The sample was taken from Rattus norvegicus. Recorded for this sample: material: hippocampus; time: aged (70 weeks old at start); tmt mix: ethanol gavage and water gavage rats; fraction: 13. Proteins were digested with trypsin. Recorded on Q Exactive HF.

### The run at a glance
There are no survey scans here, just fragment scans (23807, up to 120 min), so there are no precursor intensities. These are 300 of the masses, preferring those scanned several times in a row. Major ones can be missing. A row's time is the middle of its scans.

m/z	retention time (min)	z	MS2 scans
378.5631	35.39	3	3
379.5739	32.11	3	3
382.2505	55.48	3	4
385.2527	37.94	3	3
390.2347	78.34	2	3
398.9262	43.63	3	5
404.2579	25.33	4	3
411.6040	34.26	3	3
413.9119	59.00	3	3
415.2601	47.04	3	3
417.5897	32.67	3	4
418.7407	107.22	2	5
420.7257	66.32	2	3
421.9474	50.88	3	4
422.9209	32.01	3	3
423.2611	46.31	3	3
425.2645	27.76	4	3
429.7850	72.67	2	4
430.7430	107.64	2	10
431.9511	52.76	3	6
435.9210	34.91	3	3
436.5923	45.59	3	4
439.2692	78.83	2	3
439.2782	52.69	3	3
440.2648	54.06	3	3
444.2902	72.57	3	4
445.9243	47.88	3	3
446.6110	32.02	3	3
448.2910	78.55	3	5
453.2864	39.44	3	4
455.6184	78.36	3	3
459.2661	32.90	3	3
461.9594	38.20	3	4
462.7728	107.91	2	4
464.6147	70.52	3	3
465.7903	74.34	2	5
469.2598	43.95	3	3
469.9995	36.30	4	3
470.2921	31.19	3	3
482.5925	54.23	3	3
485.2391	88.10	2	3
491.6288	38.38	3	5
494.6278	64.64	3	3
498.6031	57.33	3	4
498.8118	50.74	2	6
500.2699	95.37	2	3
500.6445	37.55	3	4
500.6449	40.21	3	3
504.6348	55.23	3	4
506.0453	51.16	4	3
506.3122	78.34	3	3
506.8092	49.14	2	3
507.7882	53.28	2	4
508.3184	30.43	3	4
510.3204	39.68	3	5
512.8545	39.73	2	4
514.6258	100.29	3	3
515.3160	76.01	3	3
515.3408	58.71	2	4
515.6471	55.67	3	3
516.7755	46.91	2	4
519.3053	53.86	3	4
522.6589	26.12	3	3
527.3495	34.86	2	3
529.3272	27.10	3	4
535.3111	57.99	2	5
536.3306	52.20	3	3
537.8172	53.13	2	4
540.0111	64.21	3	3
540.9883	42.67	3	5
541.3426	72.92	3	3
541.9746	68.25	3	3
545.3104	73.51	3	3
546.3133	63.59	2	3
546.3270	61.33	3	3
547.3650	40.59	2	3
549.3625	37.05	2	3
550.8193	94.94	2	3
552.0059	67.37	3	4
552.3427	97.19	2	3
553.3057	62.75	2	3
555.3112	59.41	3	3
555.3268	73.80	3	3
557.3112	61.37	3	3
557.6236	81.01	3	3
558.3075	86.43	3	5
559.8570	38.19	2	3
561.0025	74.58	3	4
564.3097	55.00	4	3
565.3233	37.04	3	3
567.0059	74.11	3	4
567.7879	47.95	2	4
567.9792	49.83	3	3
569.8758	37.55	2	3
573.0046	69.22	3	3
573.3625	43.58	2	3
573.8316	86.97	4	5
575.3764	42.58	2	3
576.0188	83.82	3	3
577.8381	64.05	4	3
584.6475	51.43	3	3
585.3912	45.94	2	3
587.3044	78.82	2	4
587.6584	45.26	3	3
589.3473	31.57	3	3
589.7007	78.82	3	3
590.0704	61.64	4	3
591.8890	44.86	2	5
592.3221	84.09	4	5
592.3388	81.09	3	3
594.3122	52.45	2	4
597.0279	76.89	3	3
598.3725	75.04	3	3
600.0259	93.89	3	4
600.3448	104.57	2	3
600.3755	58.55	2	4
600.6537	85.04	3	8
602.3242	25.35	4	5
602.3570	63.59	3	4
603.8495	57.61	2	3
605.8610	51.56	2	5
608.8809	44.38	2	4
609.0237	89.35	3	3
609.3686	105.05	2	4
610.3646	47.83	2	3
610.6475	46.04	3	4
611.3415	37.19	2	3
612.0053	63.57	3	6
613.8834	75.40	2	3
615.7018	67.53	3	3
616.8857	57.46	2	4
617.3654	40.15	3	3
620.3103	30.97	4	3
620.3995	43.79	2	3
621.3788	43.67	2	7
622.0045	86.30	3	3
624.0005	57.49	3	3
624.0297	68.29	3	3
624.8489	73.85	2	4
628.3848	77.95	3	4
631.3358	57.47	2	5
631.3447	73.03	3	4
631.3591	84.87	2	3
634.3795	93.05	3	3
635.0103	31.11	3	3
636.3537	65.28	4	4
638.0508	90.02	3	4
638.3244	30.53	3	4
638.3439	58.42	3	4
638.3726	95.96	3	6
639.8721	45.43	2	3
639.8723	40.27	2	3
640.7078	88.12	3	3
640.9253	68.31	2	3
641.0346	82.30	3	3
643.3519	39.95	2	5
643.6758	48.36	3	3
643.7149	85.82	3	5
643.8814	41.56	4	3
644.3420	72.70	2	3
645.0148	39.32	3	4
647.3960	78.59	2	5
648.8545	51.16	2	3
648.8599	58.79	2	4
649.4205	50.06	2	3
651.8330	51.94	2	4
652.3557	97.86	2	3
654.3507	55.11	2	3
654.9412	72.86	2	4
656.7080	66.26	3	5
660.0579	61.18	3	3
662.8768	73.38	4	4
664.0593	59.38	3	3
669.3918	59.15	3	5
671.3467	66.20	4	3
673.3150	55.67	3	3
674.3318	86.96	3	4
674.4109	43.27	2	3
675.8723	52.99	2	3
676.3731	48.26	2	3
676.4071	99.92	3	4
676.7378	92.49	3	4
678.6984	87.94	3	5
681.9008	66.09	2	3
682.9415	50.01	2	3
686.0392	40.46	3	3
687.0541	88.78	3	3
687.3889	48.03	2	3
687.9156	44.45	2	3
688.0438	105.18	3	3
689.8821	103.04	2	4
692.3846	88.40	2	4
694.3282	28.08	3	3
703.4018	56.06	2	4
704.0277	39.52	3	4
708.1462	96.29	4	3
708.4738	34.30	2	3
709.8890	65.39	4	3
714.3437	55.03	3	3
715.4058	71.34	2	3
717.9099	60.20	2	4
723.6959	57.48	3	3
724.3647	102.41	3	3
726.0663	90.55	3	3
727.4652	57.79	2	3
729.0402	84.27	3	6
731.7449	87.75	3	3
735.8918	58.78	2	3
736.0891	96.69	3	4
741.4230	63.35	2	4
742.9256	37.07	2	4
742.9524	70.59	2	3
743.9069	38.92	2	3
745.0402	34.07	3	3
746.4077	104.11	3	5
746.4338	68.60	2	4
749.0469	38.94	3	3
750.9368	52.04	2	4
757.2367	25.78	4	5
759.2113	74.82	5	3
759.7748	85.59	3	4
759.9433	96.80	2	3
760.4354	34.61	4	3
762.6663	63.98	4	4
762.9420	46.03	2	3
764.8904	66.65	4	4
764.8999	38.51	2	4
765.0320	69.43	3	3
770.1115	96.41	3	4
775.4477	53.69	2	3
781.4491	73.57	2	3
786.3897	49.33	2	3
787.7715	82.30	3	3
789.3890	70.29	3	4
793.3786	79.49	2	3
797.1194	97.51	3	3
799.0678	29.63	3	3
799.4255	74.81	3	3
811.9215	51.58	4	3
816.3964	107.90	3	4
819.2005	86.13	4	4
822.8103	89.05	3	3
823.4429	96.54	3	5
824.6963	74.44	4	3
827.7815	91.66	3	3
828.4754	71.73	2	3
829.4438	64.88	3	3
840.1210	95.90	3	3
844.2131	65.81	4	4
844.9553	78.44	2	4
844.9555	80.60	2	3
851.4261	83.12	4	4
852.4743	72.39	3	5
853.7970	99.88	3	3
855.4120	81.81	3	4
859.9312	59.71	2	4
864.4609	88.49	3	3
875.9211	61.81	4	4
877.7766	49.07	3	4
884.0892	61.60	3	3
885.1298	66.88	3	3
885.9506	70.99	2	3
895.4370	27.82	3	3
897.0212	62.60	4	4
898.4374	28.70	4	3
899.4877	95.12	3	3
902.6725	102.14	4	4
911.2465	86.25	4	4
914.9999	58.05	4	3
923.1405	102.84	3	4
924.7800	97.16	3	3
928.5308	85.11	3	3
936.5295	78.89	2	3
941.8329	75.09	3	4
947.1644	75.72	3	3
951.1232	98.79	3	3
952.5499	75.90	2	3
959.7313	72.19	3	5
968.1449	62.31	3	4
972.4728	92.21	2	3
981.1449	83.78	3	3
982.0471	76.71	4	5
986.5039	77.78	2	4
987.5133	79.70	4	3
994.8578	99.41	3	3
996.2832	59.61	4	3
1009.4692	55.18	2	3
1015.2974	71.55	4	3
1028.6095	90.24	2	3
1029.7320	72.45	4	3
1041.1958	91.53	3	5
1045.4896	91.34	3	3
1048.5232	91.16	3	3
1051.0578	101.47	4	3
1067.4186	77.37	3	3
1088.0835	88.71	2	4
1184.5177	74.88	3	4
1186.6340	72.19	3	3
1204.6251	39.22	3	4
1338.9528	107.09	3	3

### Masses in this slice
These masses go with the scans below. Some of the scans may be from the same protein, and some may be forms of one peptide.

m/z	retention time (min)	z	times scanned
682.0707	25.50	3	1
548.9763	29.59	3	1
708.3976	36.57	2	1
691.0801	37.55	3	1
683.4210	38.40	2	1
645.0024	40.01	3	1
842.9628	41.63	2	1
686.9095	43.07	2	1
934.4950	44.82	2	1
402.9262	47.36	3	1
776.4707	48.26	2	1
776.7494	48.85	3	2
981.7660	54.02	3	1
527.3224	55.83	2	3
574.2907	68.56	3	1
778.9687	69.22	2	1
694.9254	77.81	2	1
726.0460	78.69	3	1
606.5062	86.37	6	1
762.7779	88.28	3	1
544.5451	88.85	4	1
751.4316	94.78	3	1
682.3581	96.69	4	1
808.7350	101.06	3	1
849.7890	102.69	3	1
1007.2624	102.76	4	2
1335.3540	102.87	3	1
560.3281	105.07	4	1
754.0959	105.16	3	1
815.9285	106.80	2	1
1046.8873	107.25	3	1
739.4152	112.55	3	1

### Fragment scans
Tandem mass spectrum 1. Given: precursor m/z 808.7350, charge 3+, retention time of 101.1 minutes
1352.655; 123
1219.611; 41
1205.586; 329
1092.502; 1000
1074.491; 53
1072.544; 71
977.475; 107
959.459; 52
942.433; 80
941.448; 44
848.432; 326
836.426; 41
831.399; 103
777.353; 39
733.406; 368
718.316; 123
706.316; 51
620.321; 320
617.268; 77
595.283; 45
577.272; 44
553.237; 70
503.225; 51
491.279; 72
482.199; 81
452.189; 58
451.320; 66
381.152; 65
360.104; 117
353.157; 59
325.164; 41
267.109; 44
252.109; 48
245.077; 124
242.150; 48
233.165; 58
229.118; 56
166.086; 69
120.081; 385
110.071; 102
Ions assigned: y1+ +F at 166.086, y4+ +HEA at 503.225, y6+ +GG at 617.268, y7+ +T at 718.316, y8+ +L at 831.399, y9+ +Q at 959.459, y10+ +L at 1072.544, y11+ +F at 1219.611, b2+ +[+304.2071]-GE at 491.279, b3+ +E at 620.321, b4+ +L at 733.406, b5+ +D at 848.432, b6+ +E at 977.475, b7+ +D at 1092.502, b8+ +L at 1205.586, b9+ +F at 1352.655, y9-H2O+ at 941.448, y9-NH3+ at 942.433, b7-H2O+ at 1074.491, int(LD) at 229.118, int(LQ) at 242.150, int(DE) at 245.077, int(GGH) at 252.109, int(HE) at 267.109, int(TGGH) at 353.157, int(DED) at 360.104, int(GGHE) at 381.152, Imm-H at 110.071, Imm-F at 120.081
Match: [+304.2071]-GEELDEDLFLQLTGGHEAF [high]

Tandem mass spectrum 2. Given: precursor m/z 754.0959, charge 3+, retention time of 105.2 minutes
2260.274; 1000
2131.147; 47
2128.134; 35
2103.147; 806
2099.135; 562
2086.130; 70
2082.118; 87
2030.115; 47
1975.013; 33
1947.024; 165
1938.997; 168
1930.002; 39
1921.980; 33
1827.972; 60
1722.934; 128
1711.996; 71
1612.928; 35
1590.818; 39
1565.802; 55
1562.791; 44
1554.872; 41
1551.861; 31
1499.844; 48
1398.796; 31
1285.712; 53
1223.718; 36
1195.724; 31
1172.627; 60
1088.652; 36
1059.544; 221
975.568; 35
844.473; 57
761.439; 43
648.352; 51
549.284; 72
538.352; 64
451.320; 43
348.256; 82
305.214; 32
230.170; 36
Ions assigned: y1+ +K[+304.2071] at 451.320, y2+ +S at 538.352, y7+ at 1059.544, y8+ +L at 1172.627, y9+ +L at 1285.712, y10+ +L at 1398.796, y11+ +T at 1499.844, y12+ +L at 1612.928, y13+ +V at 1711.996, b2+ +[+304.2071]-ED at 549.284, b3+ +V at 648.352, b4+ +L at 761.439, b6+ +TL at 975.568, b7+ +L at 1088.652, b13+ at 1722.934, b5-H2O+ at 844.473, precursor+ at 2260.274, intact tag at 305.214
Match: [+304.2071]-EDVLTLLLPVMGDSK[+304.2071] with a sodium ion in place of a proton (+21.982 Da); the site is not settled [fairly high]

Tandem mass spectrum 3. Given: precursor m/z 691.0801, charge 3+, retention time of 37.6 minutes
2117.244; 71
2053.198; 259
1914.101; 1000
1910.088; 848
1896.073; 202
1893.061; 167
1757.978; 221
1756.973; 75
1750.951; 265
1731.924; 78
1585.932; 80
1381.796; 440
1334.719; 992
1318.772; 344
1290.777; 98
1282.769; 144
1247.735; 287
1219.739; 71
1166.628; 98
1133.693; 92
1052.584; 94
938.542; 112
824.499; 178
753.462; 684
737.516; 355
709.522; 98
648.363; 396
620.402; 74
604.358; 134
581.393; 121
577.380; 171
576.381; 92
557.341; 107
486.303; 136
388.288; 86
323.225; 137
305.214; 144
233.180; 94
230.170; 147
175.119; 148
Ions assigned: y1+ +R at 175.119, y4+ +PIT at 486.303, y5+ +A at 557.341, y7+ +PV at 753.462, y8+ +A at 824.499, y9+ +N at 938.542, y10+ +N at 1052.584, y11+ +N at 1166.628, y13+ +PA at 1334.719, b1+ +[+304.2071]-K[+304.2071] at 737.516, b5+ at 1133.693, b6+ +N at 1247.735, b7+ +A at 1318.772, b10+ +PVA at 1585.932, a1+ at 709.522, a6+ at 1219.739, a7+ at 1290.777, intact tag at 305.214
Match: [+304.2071]-K[+304.2071]PANNNAPVAPITR [high]

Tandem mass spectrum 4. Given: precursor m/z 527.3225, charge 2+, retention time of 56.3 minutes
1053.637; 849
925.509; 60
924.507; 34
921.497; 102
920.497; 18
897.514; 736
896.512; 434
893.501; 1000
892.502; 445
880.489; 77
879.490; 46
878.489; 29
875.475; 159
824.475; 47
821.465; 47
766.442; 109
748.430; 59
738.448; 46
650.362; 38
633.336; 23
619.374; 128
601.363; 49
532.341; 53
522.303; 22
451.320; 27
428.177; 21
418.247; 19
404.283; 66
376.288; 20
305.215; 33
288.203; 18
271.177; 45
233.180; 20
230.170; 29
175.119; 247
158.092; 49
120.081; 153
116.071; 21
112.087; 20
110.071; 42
Ions assigned: y1+ +R at 175.119, y2+ +L at 288.203, y4+ +SF at 522.303, b3+ +[+304.2071]-GLG at 532.341, b4+ +S at 619.374, b5+ +F at 766.442, y1-NH3+ at 158.092, y2-NH3+ at 271.177, y3-NH3+ at 418.247, b4-H2O+ at 601.363, b5-H2O+ at 748.430, a5+ at 738.448, precursor+ at 1053.637, Imm-R-NH3 at 112.087, Imm-F at 120.081, intact tag at 305.215
Match: [+304.2071]-GLGSFLR [medium]

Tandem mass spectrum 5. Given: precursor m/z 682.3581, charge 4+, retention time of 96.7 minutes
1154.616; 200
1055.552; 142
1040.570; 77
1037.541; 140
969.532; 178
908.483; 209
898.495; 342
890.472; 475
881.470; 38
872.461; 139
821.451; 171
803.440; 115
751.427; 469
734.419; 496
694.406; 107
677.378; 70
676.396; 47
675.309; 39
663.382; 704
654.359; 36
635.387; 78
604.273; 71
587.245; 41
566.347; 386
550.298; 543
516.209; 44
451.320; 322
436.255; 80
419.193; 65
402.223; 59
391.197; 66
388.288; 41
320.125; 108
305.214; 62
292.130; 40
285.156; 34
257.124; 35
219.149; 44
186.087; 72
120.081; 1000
Ions assigned: y1+ +K[+304.2071] at 451.320, y2+ +D at 566.347, y3+ +Q at 694.406, y4+ +G at 751.427, y5+ +F at 898.495, y6+ +A at 969.532, y7+ +A at 1040.570, b1+ +[+304.2071]-M at 436.255, b2+ +N at 550.298, b3+ +L at 663.382, b4+ +A at 734.419, b5+ +S at 821.451, b6+ +S at 908.483, b7+ +F at 1055.552, b8+ +V at 1154.616, y3-H2O+ at 676.396, y3-NH3+ at 677.378, y5-NH3+ at 881.470, b5-H2O+ at 803.440, b6-H2O+ at 890.472, b7-H2O+ at 1037.541, a3+ at 635.387, int(NA) at 186.087, int(NAA) at 257.124, int(VNA) at 285.156, int(N[+0.9840]GF) at 320.125, int(FVN[+0.9840]G) at 419.193, Imm-F at 120.081, intact tag at 305.214
Match: [+304.2071]-MNLASSFVN[+0.9840]GFVNAAFGQDK[+304.2071] [medium] or [+304.2071]-MNLASSFVNGFVN[+0.9840]AAFGQDK[+304.2071] [very low]
These differ only in where the modification sits.

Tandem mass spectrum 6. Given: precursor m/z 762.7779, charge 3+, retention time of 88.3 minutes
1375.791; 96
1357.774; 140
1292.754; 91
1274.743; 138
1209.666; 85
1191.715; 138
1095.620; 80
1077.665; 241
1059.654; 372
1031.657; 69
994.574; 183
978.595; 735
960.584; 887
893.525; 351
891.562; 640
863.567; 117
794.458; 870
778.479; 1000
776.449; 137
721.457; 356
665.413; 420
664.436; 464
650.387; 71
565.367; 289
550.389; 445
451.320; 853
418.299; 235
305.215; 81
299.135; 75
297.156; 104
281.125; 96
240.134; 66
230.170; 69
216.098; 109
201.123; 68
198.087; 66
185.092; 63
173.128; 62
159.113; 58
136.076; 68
Ions assigned: y1+ +K[+304.2071] at 451.320, y2+ +V at 550.389, y3+ +D at 665.413, y4+ +E at 794.458, y5+ +V at 893.525, y6+ +T at 994.574, y7+ +T at 1095.620, y8+ +N at 1209.666, b1+ +[+304.2071]-I at 418.299, b2+ +F at 565.367, b3+ +V at 664.436, b4+ +G at 721.457, b5+ +G at 778.479, b6+ +L at 891.562, b7+ +S at 978.595, b8+ +V at 1077.665, b9+ +N at 1191.715, b10+ +T at 1292.754, y4-H2O+ at 776.449, b7-H2O+ at 960.584, b8-H2O+ at 1059.654, b10-H2O+ at 1274.743, b11-H2O+ at 1375.791, a6+ at 863.567, int(LS-CO) at 173.128, int(NT-H2O) at 198.087, int(LS) at 201.123, int(NT) at 216.098, intact tag at 305.215
Match: [+304.2071]-IFVGGLSVNTTVEDVK[+304.2071] [high]

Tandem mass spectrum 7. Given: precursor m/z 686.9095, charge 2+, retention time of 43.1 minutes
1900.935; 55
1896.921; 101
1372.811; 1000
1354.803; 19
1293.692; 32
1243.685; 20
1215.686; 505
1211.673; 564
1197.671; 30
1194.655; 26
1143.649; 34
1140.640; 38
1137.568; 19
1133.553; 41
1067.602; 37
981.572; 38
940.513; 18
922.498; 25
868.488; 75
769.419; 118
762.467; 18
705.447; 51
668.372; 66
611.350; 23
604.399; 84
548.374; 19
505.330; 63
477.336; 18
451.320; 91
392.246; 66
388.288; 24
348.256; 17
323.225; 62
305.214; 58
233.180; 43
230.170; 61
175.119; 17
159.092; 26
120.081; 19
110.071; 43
Ions assigned: y1+ +K[+304.2071] at 451.320, y2+ +C[+57.0215] at 611.350, y3+ +G at 668.372, y4+ +T at 769.419, y5+ +V at 868.488, y6+ +I at 981.572, b1+ +[+304.2071]-S at 392.246, b2+ +I at 505.330, b3+ +V at 604.399, b4+ +T at 705.447, b5+ +G at 762.467, b6+ +C[+57.0215] at 922.498, a2+ at 477.336, precursor+ at 1372.811, intact tag at 305.214
Match: [+304.2071]-SIVTGC[+57.0215]K[+304.2071] [high]

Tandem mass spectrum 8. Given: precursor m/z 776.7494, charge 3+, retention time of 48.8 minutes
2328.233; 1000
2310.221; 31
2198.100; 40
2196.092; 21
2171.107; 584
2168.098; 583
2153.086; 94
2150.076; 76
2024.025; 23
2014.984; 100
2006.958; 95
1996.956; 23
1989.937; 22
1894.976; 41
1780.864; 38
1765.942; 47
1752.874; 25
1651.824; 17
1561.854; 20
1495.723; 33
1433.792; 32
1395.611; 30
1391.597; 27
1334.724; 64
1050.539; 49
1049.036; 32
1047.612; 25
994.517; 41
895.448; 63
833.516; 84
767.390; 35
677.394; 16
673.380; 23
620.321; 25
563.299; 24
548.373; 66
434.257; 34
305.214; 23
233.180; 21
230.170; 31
Ions assigned: y2+ +PK[+304.2071] at 548.373, y4+ +RE at 833.516, y6+ +VD at 1047.612, y9+ +GTE at 1334.724, y10+ +V at 1433.792, y11+ +Q at 1561.854, y13+ +GF at 1765.942, y14+ +E at 1894.976, b1+ +[+304.2071]-E at 434.257, b2+ +E at 563.299, b3+ +G at 620.321, b4+ +F at 767.390, b5+ +Q at 895.448, b6+ +V at 994.517, b11+ at 1495.723, b12+ +R at 1651.824, b13+ +E at 1780.864, a13+ at 1752.874, precursor+ at 2328.233, intact tag at 305.214
Match: [+304.2071]-EEGFQVGTEVDREPK[+304.2071] [high]

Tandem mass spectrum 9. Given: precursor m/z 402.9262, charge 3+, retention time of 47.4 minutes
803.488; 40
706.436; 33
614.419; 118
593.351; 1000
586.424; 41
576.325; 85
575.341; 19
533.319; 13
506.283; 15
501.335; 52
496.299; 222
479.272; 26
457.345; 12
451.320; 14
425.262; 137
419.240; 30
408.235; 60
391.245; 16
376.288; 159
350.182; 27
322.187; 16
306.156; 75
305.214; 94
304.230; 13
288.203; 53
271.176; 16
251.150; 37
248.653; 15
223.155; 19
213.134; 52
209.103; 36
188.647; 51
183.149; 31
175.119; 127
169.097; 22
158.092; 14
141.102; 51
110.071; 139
Ions assigned: y1+ +R at 175.119, y2+ +L at 288.203, y3+ +H at 425.262, y3++ at 213.134, y4+ +A at 496.299, y4++ at 248.653, y5+ +P at 593.351, y6+ +L at 706.436, y7+ +P at 803.488, b2+ +[+304.2071]-VP at 501.335, b3+ +L at 614.419, y1-NH3+ at 158.092, y2-NH3+ at 271.176, y3-NH3+ at 408.235, y4-NH3+ at 479.272, y5-NH3+ at 576.325, a1+ at 376.288, a3+ at 586.424, int(PA-CO) at 141.102, int(PA) at 169.097, int(AH) at 209.103, int(HL-CO) at 223.155, int(HL) at 251.150, int(PAH) at 306.156, int(AHL) at 322.187, int(LPAH) at 419.240, Imm-H at 110.071, intact tag at 305.214
Match: [+304.2071]-VPLPAHLR [high]

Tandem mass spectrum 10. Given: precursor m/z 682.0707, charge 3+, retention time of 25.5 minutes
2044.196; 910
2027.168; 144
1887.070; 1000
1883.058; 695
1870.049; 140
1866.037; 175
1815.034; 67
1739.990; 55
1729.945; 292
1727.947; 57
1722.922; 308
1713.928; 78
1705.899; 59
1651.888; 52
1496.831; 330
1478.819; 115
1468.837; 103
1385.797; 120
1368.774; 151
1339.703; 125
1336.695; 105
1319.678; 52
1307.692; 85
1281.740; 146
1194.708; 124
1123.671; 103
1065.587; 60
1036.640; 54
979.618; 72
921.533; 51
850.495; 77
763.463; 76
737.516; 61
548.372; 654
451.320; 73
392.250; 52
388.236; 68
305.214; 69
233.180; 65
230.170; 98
Ions assigned: y1+ +K[+304.2071] at 451.320, y2+ +P at 548.372, y4+ +SQ at 763.463, y5+ +S at 850.495, y6+ +A at 921.533, y8+ +GS at 1065.587, y10+ +NQ at 1307.692, b1+ +[+304.2071]-K[+304.2071] at 737.516, b3+ +NQ at 979.618, b4+ +G at 1036.640, b5+ +S at 1123.671, b6+ +A at 1194.708, b7+ +S at 1281.740, b8+ +S at 1368.774, b9+ +Q at 1496.831, b9-H2O+ at 1478.819, a9+ at 1468.837, precursor+ at 2044.196, intact tag at 305.214
Match: [+304.2071]-K[+304.2071]NQGSASSQPK[+304.2071] [high]

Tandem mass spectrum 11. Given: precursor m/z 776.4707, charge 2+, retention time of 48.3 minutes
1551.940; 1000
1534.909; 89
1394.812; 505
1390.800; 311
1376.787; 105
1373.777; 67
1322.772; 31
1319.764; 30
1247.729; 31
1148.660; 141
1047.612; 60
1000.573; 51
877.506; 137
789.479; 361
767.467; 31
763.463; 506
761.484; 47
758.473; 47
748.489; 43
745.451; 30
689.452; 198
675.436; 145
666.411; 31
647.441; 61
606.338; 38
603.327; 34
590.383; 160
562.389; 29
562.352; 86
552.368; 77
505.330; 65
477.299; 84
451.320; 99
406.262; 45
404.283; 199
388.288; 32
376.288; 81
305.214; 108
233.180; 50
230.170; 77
Ions assigned: y1+ +K[+304.2071] at 451.320, y2+ +T at 552.368, y3+ +N at 666.411, y4+ +P at 763.463, y5+ +N at 877.506, y7+ +GL at 1047.612, y8+ +T at 1148.660, b1+ +[+304.2071]-V at 404.283, b2+ +T at 505.330, b3+ +G at 562.352, b4+ +L at 675.436, b5+ +N at 789.479, b7+ +PN at 1000.573, y4-H2O+ at 745.451, a1+ at 376.288, a4+ at 647.441, a5+ at 761.484, precursor-H2O++ at 767.467, precursor+ at 1551.940, intact tag at 305.214
Match: [+304.2071]-VTGLNPNTK[+304.2071] [high]

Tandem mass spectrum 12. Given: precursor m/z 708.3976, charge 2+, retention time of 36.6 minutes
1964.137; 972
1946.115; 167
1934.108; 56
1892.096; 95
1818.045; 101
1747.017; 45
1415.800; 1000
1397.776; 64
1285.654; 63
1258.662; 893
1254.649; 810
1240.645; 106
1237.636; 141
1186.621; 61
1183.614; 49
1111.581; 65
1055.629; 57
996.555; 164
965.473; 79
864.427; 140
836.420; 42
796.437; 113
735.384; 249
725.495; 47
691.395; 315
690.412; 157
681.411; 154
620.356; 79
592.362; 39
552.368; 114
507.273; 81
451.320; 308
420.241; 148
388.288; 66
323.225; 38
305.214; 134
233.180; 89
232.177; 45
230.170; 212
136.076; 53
Ions assigned: y1+ +K[+304.2071] at 451.320, y2+ +T at 552.368, y3+ +E at 681.411, y4+ +D at 796.437, y6+ +SI at 996.555, b1+ +[+304.2071]-D at 420.241, b2+ +S at 507.273, b3+ +I at 620.356, b4+ +D at 735.384, b5+ +E at 864.427, b6+ +T at 965.473, a3+ at 592.362, intact tag at 305.214
Match: [+304.2071]-DSIDETK[+304.2071] [high]

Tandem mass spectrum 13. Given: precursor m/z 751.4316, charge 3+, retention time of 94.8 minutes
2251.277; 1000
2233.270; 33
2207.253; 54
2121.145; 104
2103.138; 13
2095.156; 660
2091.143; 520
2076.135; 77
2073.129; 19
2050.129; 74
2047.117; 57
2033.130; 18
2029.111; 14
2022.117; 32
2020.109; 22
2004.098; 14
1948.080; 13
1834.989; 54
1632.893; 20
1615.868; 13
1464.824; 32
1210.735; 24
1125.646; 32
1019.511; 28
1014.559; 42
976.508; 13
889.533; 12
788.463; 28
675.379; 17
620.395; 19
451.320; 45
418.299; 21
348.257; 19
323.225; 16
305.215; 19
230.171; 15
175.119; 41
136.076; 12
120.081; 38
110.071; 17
Ions assigned: -
Match: unassigned

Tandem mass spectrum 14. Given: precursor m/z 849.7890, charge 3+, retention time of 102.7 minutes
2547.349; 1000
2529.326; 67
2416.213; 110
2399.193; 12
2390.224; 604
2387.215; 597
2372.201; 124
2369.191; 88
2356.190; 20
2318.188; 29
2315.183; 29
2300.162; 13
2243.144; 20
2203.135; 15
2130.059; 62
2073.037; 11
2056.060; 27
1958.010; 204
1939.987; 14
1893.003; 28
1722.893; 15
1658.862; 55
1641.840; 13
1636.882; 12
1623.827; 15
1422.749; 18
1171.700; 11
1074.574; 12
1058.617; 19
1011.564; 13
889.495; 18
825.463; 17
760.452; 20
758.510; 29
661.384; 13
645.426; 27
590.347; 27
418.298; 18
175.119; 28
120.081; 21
Ions assigned: -
Match: unidentified

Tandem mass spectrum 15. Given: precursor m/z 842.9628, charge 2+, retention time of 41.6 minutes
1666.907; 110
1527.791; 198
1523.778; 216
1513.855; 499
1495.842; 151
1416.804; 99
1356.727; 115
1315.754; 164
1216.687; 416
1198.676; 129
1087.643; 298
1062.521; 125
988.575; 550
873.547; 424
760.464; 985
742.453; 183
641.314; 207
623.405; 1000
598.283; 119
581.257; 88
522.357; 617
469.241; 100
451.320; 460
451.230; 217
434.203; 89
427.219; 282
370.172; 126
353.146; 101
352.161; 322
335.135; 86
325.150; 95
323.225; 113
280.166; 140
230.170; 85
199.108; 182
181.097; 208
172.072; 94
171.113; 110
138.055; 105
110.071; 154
Ions assigned: y1+ +K[+304.2071] at 451.320, y2+ +A at 522.357, y3+ +T at 623.405, y4+ +H at 760.464, y5+ +L at 873.547, y6+ +D at 988.575, y7+ +V at 1087.643, y8+ +E at 1216.687, y9+ +V at 1315.754, y10+ +T at 1416.804, y11+ +P at 1513.855, b2+ +GN at 172.072, b4+ +PT at 370.172, b5+ +V at 469.241, b6+ +E at 598.283, b10+ at 1062.521, y4-H2O+ at 742.453, y8-H2O+ at 1198.676, y11-H2O+ at 1495.842, b4-H2O+ at 352.161, b4-NH3+ at 353.146, b5-H2O+ at 451.230, b6-NH3+ at 581.257, int(PT-CO) at 171.113, int(PT-H2O) at 181.097, int(PT) at 199.108, int(PTVE) at 427.219, int(PTVEVD) at 641.314, Imm-H at 110.071
Match: GNPTVEVDLHTAK[+304.2071] [high]

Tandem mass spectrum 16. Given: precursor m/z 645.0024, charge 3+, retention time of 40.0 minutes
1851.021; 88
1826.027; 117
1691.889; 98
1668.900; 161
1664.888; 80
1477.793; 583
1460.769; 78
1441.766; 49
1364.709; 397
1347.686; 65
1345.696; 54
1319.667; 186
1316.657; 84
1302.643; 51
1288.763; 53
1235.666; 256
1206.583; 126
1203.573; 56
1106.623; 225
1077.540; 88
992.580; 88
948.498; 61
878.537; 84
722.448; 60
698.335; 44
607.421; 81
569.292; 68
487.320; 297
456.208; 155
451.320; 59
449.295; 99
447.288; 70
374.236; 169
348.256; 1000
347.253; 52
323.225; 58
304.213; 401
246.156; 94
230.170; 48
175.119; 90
Ions assigned: y1+ +R at 175.119, y2+ +K[+304.2071] at 607.421, y2++ at 304.213, y3+ +D at 722.448, y5+ +GV at 878.537, y6+ +N at 992.580, y7+ +N at 1106.623, y8+ +E at 1235.666, y9+ +E at 1364.709, y10+ +L at 1477.793, b1+ +[+304.2071]-C[+47.9847] at 456.208, b2+ +L at 569.292, b3+ +E at 698.335, y9-NH3+ at 1347.686, y10-NH3+ at 1460.769
Match: [+304.2071]-C[+47.9847]LEENNGVDK[+304.2071]R [medium] or [+304.2071]-C[+47.9847]IEENNGVDK[+304.2071]R [very low]
I/L variants: identical fragment masses.

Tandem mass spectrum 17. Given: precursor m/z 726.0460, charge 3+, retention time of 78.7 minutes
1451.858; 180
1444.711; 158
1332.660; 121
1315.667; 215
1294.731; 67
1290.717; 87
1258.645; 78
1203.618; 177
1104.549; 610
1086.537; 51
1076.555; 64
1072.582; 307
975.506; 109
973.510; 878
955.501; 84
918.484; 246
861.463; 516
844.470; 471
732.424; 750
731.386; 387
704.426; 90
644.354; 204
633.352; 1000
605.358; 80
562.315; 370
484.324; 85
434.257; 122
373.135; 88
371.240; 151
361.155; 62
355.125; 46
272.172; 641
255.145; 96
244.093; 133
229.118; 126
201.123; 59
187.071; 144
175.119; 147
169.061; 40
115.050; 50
Ions assigned: y1+ +R at 175.119, y2+ +P at 272.172, y3+ +V at 371.240, y4+ +L at 484.324, y5+ +C[+57.0215] at 644.354, y6+ +S at 731.386, y7+ +L at 844.470, y8+ +E at 973.510, y9+ +V at 1072.582, y11+ +GE at 1258.645, y12+ +G at 1315.667, y13+ +E at 1444.711, b1+ +[+304.2071]-E at 434.257, b2+ +Q at 562.315, b3+ +A at 633.352, b4+ +V at 732.424, b5+ +E at 861.463, b6+ +G at 918.484, b7+ +G at 975.506, b8+ +E at 1104.549, b9+ +V at 1203.618, b10+ +E at 1332.660, y2-NH3+ at 255.145, y8-H2O+ at 955.501, b8-H2O+ at 1086.537, a3+ at 605.358, a4+ at 704.426, a8+ at 1076.555, int(GG) at 115.050, int(EG-H2O) at 169.061, int(EG) at 187.071, int(LS) at 201.123, int(VE) at 229.118, int(EGG) at 244.093, int(LSC[+57.0215]) at 361.155, int(EGGE) at 373.135
Match: [+304.2071]-EQAVEGGEVELSC[+57.0215]LVPR [high]

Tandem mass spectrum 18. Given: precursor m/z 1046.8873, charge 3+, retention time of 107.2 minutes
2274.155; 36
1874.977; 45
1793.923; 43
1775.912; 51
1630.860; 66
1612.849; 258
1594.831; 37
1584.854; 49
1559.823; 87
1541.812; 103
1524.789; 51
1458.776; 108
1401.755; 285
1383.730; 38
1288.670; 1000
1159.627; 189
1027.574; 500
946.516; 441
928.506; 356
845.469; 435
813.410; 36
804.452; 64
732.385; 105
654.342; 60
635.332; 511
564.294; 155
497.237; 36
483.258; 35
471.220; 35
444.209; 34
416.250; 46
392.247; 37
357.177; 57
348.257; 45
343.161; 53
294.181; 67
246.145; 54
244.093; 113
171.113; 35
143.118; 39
Ions assigned: y2+ +LN at 246.145, y4+ +LG at 416.250, b1+ +[+304.2071]-S at 392.247, b3+ +GD at 564.294, b4+ +A at 635.332, b5+ +P at 732.385, b6+ +L at 845.469, b7+ +T at 946.516, b9+ +VN at 1159.627, b10+ +E at 1288.670, b11+ +L at 1401.755, b12+ +G at 1458.776, b13+ +T at 1559.823, b14+ +A at 1630.860, b15+ +Y at 1793.923, b7-H2O+ at 928.506, b8-H2O+ at 1027.574, b13-H2O+ at 1541.812, b14-H2O+ at 1612.849, b15-H2O+ at 1775.912, b16-H2O+ at 1874.977, int(LG-CO) at 143.118, int(LG) at 171.113, int(NE) at 244.093, int(VNE) at 343.161, int(NEL) at 357.177, int(TVNE) at 444.209, int(PLTVNE) at 654.342
Match: [+304.2071]-SGDAPLTVNELGTAYVSATTGAVATALGLN [high]

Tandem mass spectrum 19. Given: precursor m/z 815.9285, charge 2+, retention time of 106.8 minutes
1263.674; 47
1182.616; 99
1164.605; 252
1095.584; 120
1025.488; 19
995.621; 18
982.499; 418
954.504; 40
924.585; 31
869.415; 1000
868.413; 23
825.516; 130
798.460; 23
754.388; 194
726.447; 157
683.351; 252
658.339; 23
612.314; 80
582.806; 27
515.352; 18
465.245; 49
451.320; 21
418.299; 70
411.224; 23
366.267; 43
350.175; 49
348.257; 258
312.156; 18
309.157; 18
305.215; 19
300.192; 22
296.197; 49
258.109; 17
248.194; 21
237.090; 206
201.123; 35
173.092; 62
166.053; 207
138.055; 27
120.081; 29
Ions assigned: y1+ +M[+15.9949] at 166.053, y2+ +A at 237.090, y3+ +L at 350.175, b1+ +[+304.2071]-C[+57.0215] at 465.245, b2+ +F at 612.314, b3+ +A at 683.351, b4+ +A at 754.388, b5+ +D at 869.415, b6+ +I at 982.499, b7+ +I at 1095.584, b8+ +S at 1182.616, y2-CH4SO+ at 173.092, b8-H2O+ at 1164.605, b9-H2O+ at 1263.674, a6+ at 954.504, int(IS) at 201.123, int(AAD) at 258.109, int(ISV) at 300.192, Imm-F at 120.081, intact tag at 305.215
Match: [+304.2071]-C[+57.0215]FAADIISVLAM[+15.9949] [high]

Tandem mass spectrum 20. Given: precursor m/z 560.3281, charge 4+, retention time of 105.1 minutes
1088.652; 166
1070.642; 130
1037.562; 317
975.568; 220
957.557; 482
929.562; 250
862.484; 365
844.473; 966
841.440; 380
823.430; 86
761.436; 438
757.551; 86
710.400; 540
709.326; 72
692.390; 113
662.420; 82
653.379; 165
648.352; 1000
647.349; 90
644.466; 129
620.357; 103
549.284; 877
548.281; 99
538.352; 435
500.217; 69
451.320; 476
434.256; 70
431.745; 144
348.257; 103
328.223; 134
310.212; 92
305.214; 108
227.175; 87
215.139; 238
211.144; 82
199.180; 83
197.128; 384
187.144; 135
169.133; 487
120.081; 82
Relative to scan 2, this peptide measures about 21.98 Da lighter. The peaks in common include that scan's b2+, b3+, b4+, b6+, b7+, y1+ and y2+. Shifted by that mass: that scan's y7+ to 1037.562.
Ions assigned: y1+ +K[+304.2071] at 451.320, y2+ +S at 538.352, y3+ +D at 653.379, y4+ +G at 710.400, y5+ +M at 841.440, y7+ +PV at 1037.562, b1+ +[+304.2071]-E at 434.256, b2+ +D at 549.284, b3+ +V at 648.352, b4+ +L at 761.436, b5+ +T at 862.484, b6+ +L at 975.568, b7+ +L at 1088.652, y4-H2O+ at 692.390, y5-H2O+ at 823.430, b5-H2O+ at 844.473, b6-H2O+ at 957.557, b7-H2O+ at 1070.642, a3+ at 620.357, int(PV-CO) at 169.133, int(LT-CO) at 187.144, int(PV) at 197.128, int(LL-CO) at 199.180, int(LP) at 211.144, int(LT) at 215.139, int(LL) at 227.175, int(LPV) at 310.212, int(LTL) at 328.223, int(PVMGD) at 500.217, intact tag at 305.214
Match: [+304.2071]-EDVLTLLLPVMGDSK[+304.2071] [high]

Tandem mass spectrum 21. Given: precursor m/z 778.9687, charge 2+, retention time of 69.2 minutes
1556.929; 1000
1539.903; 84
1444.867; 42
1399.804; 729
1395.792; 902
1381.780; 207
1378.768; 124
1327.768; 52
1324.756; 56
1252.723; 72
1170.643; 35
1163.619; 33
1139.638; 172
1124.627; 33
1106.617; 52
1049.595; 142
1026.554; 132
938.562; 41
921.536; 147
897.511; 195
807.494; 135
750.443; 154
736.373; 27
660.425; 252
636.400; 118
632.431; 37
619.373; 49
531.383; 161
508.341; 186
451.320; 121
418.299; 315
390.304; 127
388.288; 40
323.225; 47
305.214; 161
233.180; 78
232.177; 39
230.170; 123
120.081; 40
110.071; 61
Ions assigned: y1+ +K[+304.2071] at 451.320, y2+ +G at 508.341, y3+ +Q at 636.400, y4+ +N at 750.443, y5+ +F at 897.511, y6+ +E at 1026.554, y7+ +L at 1139.638, b1+ +[+304.2071]-L at 418.299, b2+ +L at 531.383, b3+ +E at 660.425, b4+ +F at 807.494, b5+ +N at 921.536, b6+ +Q at 1049.595, b7+ +G at 1106.617, y3-NH3+ at 619.373, a1+ at 390.304, a3+ at 632.431, precursor+ at 1556.929, Imm-F at 120.081, intact tag at 305.214
Match: [+304.2071]-LLEFNQGK[+304.2071] [high]

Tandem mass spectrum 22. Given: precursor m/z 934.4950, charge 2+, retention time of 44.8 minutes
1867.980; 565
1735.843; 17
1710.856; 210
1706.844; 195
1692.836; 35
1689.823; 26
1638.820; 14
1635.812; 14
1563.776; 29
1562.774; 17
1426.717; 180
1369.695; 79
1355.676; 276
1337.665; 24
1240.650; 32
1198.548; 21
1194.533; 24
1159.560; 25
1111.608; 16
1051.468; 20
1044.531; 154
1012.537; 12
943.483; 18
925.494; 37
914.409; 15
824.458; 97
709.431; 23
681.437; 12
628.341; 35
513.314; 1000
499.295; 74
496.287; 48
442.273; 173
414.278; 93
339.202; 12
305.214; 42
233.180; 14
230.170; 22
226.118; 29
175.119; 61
Ions assigned: y1+ +R at 175.119, y4+ +PQL at 513.314, y5+ +D at 628.341, y8+ +SVE at 943.483, y9+ +T at 1044.531, y10+ +D at 1159.560, y12+ +PL at 1369.695, y13+ +G at 1426.717, b1+ +[+304.2071]-H at 442.273, b2+ +G at 499.295, b4+ +PL at 709.431, b5+ +D at 824.458, b7+ +TS at 1012.537, b8+ +V at 1111.608, b9+ +E at 1240.650, b10+ +D at 1355.676, y4-NH3+ at 496.287, b10-H2O+ at 1337.665, b12-H2O+ at 1562.774, a1+ at 414.278, a4+ at 681.437, precursor+ at 1867.980, int(PQ) at 226.118, int(PQL) at 339.202, intact tag at 305.214, b12-H2O+ iso1 at 1563.776
Match: [+304.2071]-HGPLDTSVEDPQLR [high]

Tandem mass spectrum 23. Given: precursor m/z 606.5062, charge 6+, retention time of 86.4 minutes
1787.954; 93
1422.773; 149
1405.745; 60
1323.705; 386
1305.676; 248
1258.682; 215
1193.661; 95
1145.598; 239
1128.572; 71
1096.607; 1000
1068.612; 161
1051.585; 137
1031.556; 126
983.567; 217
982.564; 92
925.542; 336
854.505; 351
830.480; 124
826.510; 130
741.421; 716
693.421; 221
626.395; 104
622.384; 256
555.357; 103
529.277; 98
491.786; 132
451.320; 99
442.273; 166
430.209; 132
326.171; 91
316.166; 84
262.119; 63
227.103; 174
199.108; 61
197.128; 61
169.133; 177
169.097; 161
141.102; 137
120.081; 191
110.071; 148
Ions assigned: y1+ +K[+304.2071] at 451.320, y3+ +GN at 622.384, y4+ +A at 693.421, y5+ +H at 830.480, y8+ +GGS at 1031.556, y9+ +N at 1145.598, y10+ +I at 1258.682, b1+ +[+304.2071]-H at 442.273, b2+ +I at 555.357, b3+ +A at 626.395, y9-NH3+ at 1128.572, y19-H2O++ at 1096.607, int(PA-CO) at 141.102, int(PA) at 169.097, int(PV-CO) at 169.133, int(PV) at 197.128, int(PAF) at 316.166, Imm-H at 110.071, Imm-F at 120.081
Match: [+304.2071]-HIAQLAGNSDLILPVPAFN[+0.9840]VINGGSHAGNK[+304.2071] [low] or [+304.2071]-HIAQLAGN[+0.9840]SDLILPVPAFNVINGGSHAGNK[+304.2071] [very low]
These differ only in where the modification sits.

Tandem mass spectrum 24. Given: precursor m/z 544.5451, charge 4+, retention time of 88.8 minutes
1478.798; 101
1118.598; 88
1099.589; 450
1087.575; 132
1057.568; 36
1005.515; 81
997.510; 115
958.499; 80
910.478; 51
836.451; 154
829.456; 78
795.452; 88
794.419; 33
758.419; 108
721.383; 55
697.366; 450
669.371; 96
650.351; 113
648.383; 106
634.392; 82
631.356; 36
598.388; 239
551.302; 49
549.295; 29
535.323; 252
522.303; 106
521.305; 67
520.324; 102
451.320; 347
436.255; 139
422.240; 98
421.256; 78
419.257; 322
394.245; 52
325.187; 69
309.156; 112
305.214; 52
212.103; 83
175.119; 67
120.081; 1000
Ions assigned: y1+ +K[+304.2071] at 451.320, y2+ +F at 598.388, y3+ +C[+57.0215] at 758.419, y4+ +A at 829.456, y5+ +E at 958.499, y6+ +V at 1057.568, y10+ at 1478.798, b1+ +[+304.2071]-N at 419.257, b3+ +MF at 697.366, b4+ +P at 794.419, b6+ +PN at 1005.515, b7+ +L at 1118.598, a2+ at 522.303, a3+ at 669.371, int(PN) at 212.103, int(PPN) at 309.156, int(PNL) at 325.187, int(PPNL) at 422.240, int(PPNLV) at 521.305, int(PPNLVE) at 650.351, Imm-F at 120.081, intact tag at 305.214
Match: [+304.2071]-NMFPPNLVEAC[+57.0215]FK[+304.2071] [high]
Likely also present: [+304.2071]-MVVSDFQVFVR, charge 3, m/z 544.30; its peaks: y1+ at 175.119, y3+ at 421.256, y4+ at 520.324, b2+ at 535.323, b3+ at 634.392, y5+ at 648.383, y6+ at 795.452, b5+ at 836.451, y7+ at 910.478, y8+ at 997.510

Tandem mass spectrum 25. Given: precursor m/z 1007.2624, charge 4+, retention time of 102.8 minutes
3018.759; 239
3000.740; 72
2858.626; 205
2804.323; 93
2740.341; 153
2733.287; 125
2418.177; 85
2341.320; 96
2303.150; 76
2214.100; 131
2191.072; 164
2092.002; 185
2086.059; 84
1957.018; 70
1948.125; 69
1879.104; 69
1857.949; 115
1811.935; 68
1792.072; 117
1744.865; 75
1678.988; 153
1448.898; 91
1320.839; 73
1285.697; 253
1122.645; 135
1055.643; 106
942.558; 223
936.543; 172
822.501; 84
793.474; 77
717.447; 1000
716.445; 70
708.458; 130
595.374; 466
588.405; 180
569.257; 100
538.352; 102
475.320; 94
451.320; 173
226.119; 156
Ions assigned: y1+ +K[+304.2071] at 451.320, y2+ +S at 538.352, y3+ +G at 595.374, y4+ +L at 708.458, y5+ +N at 822.501, y6+ +N at 936.543, y8+ +SV at 1122.645, y14+ at 1744.865, y15+ +I at 1857.949, y16+ +V at 1957.018, y17+ +E at 2086.059, b2+ +[+304.2071]-GL at 475.320, b3+ +L at 588.405, b4+ +E at 717.447, b6+ +PQ at 942.558, b7+ +I at 1055.643, b9+ +DD at 1285.697, b14+ at 1811.935, int(PQ) at 226.119, int(PQIDD) at 569.257
Match: [+304.2071]-GLLEPQIDDPDSNLEEVIDEADAVSVNNLGSK[+304.2071] with a sodium ion in place of a proton (+21.982 Da); the site is not settled [fairly high]

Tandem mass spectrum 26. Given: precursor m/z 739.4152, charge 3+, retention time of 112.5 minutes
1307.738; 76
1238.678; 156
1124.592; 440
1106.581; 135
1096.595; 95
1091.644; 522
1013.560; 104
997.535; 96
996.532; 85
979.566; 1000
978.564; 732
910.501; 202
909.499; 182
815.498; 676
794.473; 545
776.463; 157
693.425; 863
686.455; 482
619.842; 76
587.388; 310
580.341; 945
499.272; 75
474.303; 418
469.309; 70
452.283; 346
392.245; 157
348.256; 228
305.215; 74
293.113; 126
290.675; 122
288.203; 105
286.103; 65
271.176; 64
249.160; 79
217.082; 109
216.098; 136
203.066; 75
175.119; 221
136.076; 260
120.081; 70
Ions assigned: -
Match: none found

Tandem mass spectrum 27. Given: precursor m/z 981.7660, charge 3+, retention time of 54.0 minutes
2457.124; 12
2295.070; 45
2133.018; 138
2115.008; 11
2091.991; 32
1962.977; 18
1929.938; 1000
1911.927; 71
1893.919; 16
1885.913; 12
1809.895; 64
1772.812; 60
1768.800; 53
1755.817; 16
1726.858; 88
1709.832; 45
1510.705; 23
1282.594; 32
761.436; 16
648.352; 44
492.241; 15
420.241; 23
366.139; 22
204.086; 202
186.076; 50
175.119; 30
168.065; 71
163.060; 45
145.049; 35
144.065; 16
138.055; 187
Ions assigned: y1+ +R at 175.119, y4+ +TTD at 492.241, b1+ +[+304.2071]-D at 420.241, b3+ +LD at 648.352, b4+ +L at 761.436, HexNAc fragment oxonium at 138.055, HexNAc fragment oxonium at 144.065, HexNAc-2H2O oxonium at 168.065, HexNAc-H2O oxonium at 186.076, HexNAc oxonium at 204.086, HexHexNAc oxonium at 366.139, Y0+ at 1726.858, Y1+ at 1929.938, Y2+ at 2133.018, Y3+ at 2295.070, Y4+ at 2457.124
Match: [+304.2071]-DLDLSC[+57.0215]N[+1216.4229]ITTDR [fairly high]

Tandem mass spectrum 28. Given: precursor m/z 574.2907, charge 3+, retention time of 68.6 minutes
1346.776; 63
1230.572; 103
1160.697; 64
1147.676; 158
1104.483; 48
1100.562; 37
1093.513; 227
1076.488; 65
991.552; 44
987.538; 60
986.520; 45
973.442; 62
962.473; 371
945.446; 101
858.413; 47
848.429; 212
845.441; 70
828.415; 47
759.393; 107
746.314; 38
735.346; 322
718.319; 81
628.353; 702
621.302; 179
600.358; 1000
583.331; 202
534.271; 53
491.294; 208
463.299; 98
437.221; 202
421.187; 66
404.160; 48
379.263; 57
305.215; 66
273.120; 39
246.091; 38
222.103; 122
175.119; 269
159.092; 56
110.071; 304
Ions assigned: y1+ +R at 175.119, y3+ +MD at 421.187, y4+ +L at 534.271, y5+ +S at 621.302, y6+ +N at 735.346, y7+ +L at 848.429, y8+ +N at 962.473, y9+ +M at 1093.513, y10+ +H at 1230.572, b1+ +[+304.2071]-W at 491.294, b2+ +H at 628.353, b3+ +M at 759.393, b4++ +N at 437.221, b5+ +L at 986.520, b6+ +N at 1100.562, y2-NH3+ at 273.120, y3-NH3+ at 404.160, y6-NH3+ at 718.319, y8-NH3+ at 945.446, y9-NH3+ at 1076.488, a1+ at 463.299, a2+ at 600.358, int(MN) at 246.091, Imm-H at 110.071, Imm-W at 159.092, intact tag at 305.215
Match: [+304.2071]-WHMNLNSLMDR [high]

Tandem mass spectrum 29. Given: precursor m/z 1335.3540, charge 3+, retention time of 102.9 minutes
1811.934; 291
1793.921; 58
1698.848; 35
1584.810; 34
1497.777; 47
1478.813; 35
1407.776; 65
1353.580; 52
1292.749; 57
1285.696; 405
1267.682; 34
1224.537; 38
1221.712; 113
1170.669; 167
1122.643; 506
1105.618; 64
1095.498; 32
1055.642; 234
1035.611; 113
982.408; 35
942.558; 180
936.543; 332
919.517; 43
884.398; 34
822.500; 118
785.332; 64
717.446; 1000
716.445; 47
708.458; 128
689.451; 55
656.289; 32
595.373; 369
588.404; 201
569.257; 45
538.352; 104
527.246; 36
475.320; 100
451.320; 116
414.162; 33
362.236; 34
Relative to scan 25, the neutral mass is about 21.98 Da lighter. The peaks in common include that scan's b14+, y1+, y2+, y3+, y4+, y5+, y6+ and y8+.
Ions assigned: y1+ +K[+304.2071] at 451.320, y2+ +S at 538.352, y3+ +G at 595.373, y4+ +L at 708.458, y5+ +N at 822.500, y6+ +N at 936.543, y7+ +V at 1035.611, y8+ +S at 1122.643, y9+ +V at 1221.712, y10+ +A at 1292.749, y11+ +D at 1407.776, y12+ +A at 1478.813, b1+ +[+304.2071]-G at 362.236, b2+ +L at 475.320, b3+ +L at 588.404, b4+ +E at 717.446, b6+ +PQ at 942.558, b7+ +I at 1055.642, b8+ +D at 1170.669, b9+ +D at 1285.696, b11+ +PD at 1497.777, b12+ +S at 1584.810, b13+ +N at 1698.848, b14+ +L at 1811.934, y6-NH3+ at 919.517, y8-NH3+ at 1105.618, b9-H2O+ at 1267.682, b14-H2O+ at 1793.921, a4+ at 689.451, int(PDSN) at 414.162, int(PDSNL) at 527.246, int(PQIDD) at 569.257, int(PDSNLE) at 656.289
Match: [+304.2071]-GLLEPQIDDPDSNLEEVIDEADAVSVNNLGSK[+304.2071] [high]

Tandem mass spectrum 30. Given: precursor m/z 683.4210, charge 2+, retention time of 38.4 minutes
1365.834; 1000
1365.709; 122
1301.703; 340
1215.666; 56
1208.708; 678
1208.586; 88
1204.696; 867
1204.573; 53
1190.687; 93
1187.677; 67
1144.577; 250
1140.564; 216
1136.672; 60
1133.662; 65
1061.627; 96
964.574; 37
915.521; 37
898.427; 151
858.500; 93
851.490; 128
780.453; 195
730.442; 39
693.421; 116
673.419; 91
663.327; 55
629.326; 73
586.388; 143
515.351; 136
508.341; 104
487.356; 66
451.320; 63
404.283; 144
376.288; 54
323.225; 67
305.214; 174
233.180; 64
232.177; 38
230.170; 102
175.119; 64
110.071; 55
Ions assigned: y1+ +K[+304.2071] at 451.320, y2+ +G at 508.341, y4+ +GQ at 693.421, y5+ +S at 780.453, y6+ +A at 851.490, y7+ +L at 964.574, b2+ +[+304.2071]-PL at 515.351, b3+ +A at 586.388, b4+ +S at 673.419, b5+ +G at 730.442, b6+ +Q at 858.500, b7+ +G at 915.521, a2+ at 487.356, precursor+ at 1365.834, intact tag at 305.214
Match: [+304.2071]-PLASGQGK[+304.2071] [high]

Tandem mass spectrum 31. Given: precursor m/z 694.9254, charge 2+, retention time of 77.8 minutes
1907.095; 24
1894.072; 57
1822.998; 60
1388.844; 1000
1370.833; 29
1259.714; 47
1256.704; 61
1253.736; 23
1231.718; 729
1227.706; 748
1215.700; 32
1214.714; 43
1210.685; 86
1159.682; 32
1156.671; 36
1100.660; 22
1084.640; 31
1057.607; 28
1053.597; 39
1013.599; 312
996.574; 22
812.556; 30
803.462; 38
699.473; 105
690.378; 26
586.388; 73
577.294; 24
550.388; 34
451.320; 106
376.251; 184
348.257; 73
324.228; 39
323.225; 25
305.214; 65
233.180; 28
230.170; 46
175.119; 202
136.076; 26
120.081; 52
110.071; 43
Ions assigned: y1+ +R at 175.119, y5+ at 577.294, y6+ +L at 690.378, y7+ +L at 803.462, y9+ +PI at 1013.599, b1+ +[+304.2071]-A at 376.251, b3+ +PI at 586.388, b4+ +L at 699.473, b5+ +L at 812.556, y9-NH3+ at 996.574, a1+ at 348.257, precursor+ at 1388.844, int(PIL) at 324.228, intact tag at 305.214
Match: [+304.2071]-APILLSSLDR [high]

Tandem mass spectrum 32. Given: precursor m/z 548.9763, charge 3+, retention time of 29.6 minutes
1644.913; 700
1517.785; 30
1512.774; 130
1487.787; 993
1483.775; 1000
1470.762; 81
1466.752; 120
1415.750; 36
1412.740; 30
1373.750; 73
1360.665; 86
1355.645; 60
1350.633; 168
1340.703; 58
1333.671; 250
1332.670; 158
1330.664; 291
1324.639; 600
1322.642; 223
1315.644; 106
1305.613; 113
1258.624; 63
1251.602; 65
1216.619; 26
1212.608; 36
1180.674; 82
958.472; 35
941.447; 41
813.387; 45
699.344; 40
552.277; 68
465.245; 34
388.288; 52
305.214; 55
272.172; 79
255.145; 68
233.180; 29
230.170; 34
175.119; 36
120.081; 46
Ions assigned: y1+ +R at 175.119, y2+ +P at 272.172, y7+ at 1180.674, b1+ +[+304.2071]-C[+57.0215] at 465.245, b2+ +S at 552.277, b3+ +F at 699.344, b4+ +N at 813.387, b5+ +Q at 941.447, b6+ +K[+304.2071] at 1373.750, y2-NH3+ at 255.145, precursor+ at 1644.913, Imm-F at 120.081, intact tag at 305.214
Match: [+304.2071]-C[+57.0215]SFNQK[+304.2071]PR [fairly high]

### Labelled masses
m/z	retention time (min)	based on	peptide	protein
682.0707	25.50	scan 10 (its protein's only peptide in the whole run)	[+304.2071]-K[+304.2071]NQGSASSQPK[+304.2071]	Lysmd1 (rests on one peptide)
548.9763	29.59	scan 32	[+304.2071]-C[+57.0215]SFNQK[+304.2071]PR	Fxyd6
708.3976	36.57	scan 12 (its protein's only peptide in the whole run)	[+304.2071]-DSIDETK[+304.2071]	Pla2g7 (rests on one peptide)
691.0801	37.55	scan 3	[+304.2071]-K[+304.2071]PANNNAPVAPITR	Sec16a
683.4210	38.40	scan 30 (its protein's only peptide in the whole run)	[+304.2071]-PLASGQGK[+304.2071]	Ero1a (rests on one peptide)
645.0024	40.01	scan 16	[+304.2071]-C[+47.9847]LEENNGVDK[+304.2071]R (I or L uncertain)	Slc1a3
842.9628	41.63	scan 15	GNPTVEVDLHTAK[+304.2071]	Eno2 (or a close relative)
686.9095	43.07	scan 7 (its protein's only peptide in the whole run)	[+304.2071]-SIVTGC[+57.0215]K[+304.2071]	Lama2 (rests on one peptide)
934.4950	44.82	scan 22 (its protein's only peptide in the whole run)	[+304.2071]-HGPLDTSVEDPQLR	Agap2 (rests on one peptide)
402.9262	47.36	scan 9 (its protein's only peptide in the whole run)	[+304.2071]-VPLPAHLR	Tmem121b (rests on one peptide)
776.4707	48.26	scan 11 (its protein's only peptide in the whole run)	[+304.2071]-VTGLNPNTK[+304.2071]	Cntn2 (rests on one peptide)
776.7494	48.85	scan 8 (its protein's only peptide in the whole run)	[+304.2071]-EEGFQVGTEVDREPK[+304.2071]	Oxld1 (rests on one peptide)
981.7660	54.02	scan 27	[+304.2071]-DLDLSC[+57.0215]N[+1216.4229]ITTDR	Ptgfrn
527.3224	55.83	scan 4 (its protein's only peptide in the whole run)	[+304.2071]-GLGSFLR (uncertain)	Pole, if the peptide is right (rests on one peptide)
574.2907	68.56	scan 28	[+304.2071]-WHMNLNSLMDR	Endod1
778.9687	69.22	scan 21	[+304.2071]-LLEFNQGK[+304.2071]	Gars1
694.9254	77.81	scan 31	[+304.2071]-APILLSSLDR	Ptgfrn
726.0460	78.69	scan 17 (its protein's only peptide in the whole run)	[+304.2071]-EQAVEGGEVELSC[+57.0215]LVPR	Cadm4 (rests on one peptide)
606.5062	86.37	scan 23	[+304.2071]-HIAQLAGNSDLILPVPAFN[+0.9840]VINGGSHAGNK[+304.2071] (only a guess)	Eno2, if the peptide is right
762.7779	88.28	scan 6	[+304.2071]-IFVGGLSVNTTVEDVK[+304.2071]	Msi1
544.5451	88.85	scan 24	[+304.2071]-NMFPPNLVEAC[+57.0215]FK[+304.2071]	Slc1a3 (or a close relative)
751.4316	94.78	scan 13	not assigned	-
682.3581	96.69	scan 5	[+304.2071]-MNLASSFVN[+0.9840]GFVNAAFGQDK[+304.2071] (site uncertain)	Psmd2
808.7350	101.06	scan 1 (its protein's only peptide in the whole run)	[+304.2071]-GEELDEDLFLQLTGGHEAF	Fermt3 (rests on one peptide)
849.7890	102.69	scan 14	not assigned	-
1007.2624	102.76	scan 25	[+304.2071]-GLLEPQIDDPDSNLEEVIDEADAVSVNNLGSK[+304.2071], carrying a sodium ion in place of a proton (+21.982 Da) at an undetermined site	Endod1
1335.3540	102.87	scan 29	[+304.2071]-GLLEPQIDDPDSNLEEVIDEADAVSVNNLGSK[+304.2071]	Endod1
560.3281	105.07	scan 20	[+304.2071]-EDVLTLLLPVMGDSK[+304.2071]	Psmd2
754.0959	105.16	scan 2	[+304.2071]-EDVLTLLLPVMGDSK[+304.2071] and a sodium ion in place of a proton (+21.982 Da), position not fixed by the fragments	Psmd2
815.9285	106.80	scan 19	[+304.2071]-C[+57.0215]FAADIISVLAM[+15.9949]	Psmd2
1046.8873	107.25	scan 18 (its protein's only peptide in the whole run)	[+304.2071]-SGDAPLTVNELGTAYVSATTGAVATALGLN	Sfxn1 (rests on one peptide)
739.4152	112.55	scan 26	not assigned	-

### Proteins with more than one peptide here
- Scans 2, 5, 19 and 20: 3 peptides of 26S proteasome non-ATPase regulatory subunit 2 (Psmd2, Q4FZT9). These scans cover residues 120-131, 370-389 and 495-509 of its 908 residues.
- Scans 16 and 24: 2 peptides of Excitatory amino acid transporter 1 (Slc1a3, P24942). These scans cover residues 176-188 and 375-385 of its 543 residues. 1 of the peptides could also come from a close relative.
- Scans 25, 28 and 29: 2 peptides of Endonuclease domain containing 1 (Endod1, D3ZIP8). These scans cover residues 95-126 and 173-183 of its 500 residues.
- Scans 27 and 31: 2 peptides of Prostaglandin F2 receptor negative regulator (Ptgfrn, Q62786). These scans cover residues 294-305 and 742-751 of its 879 residues.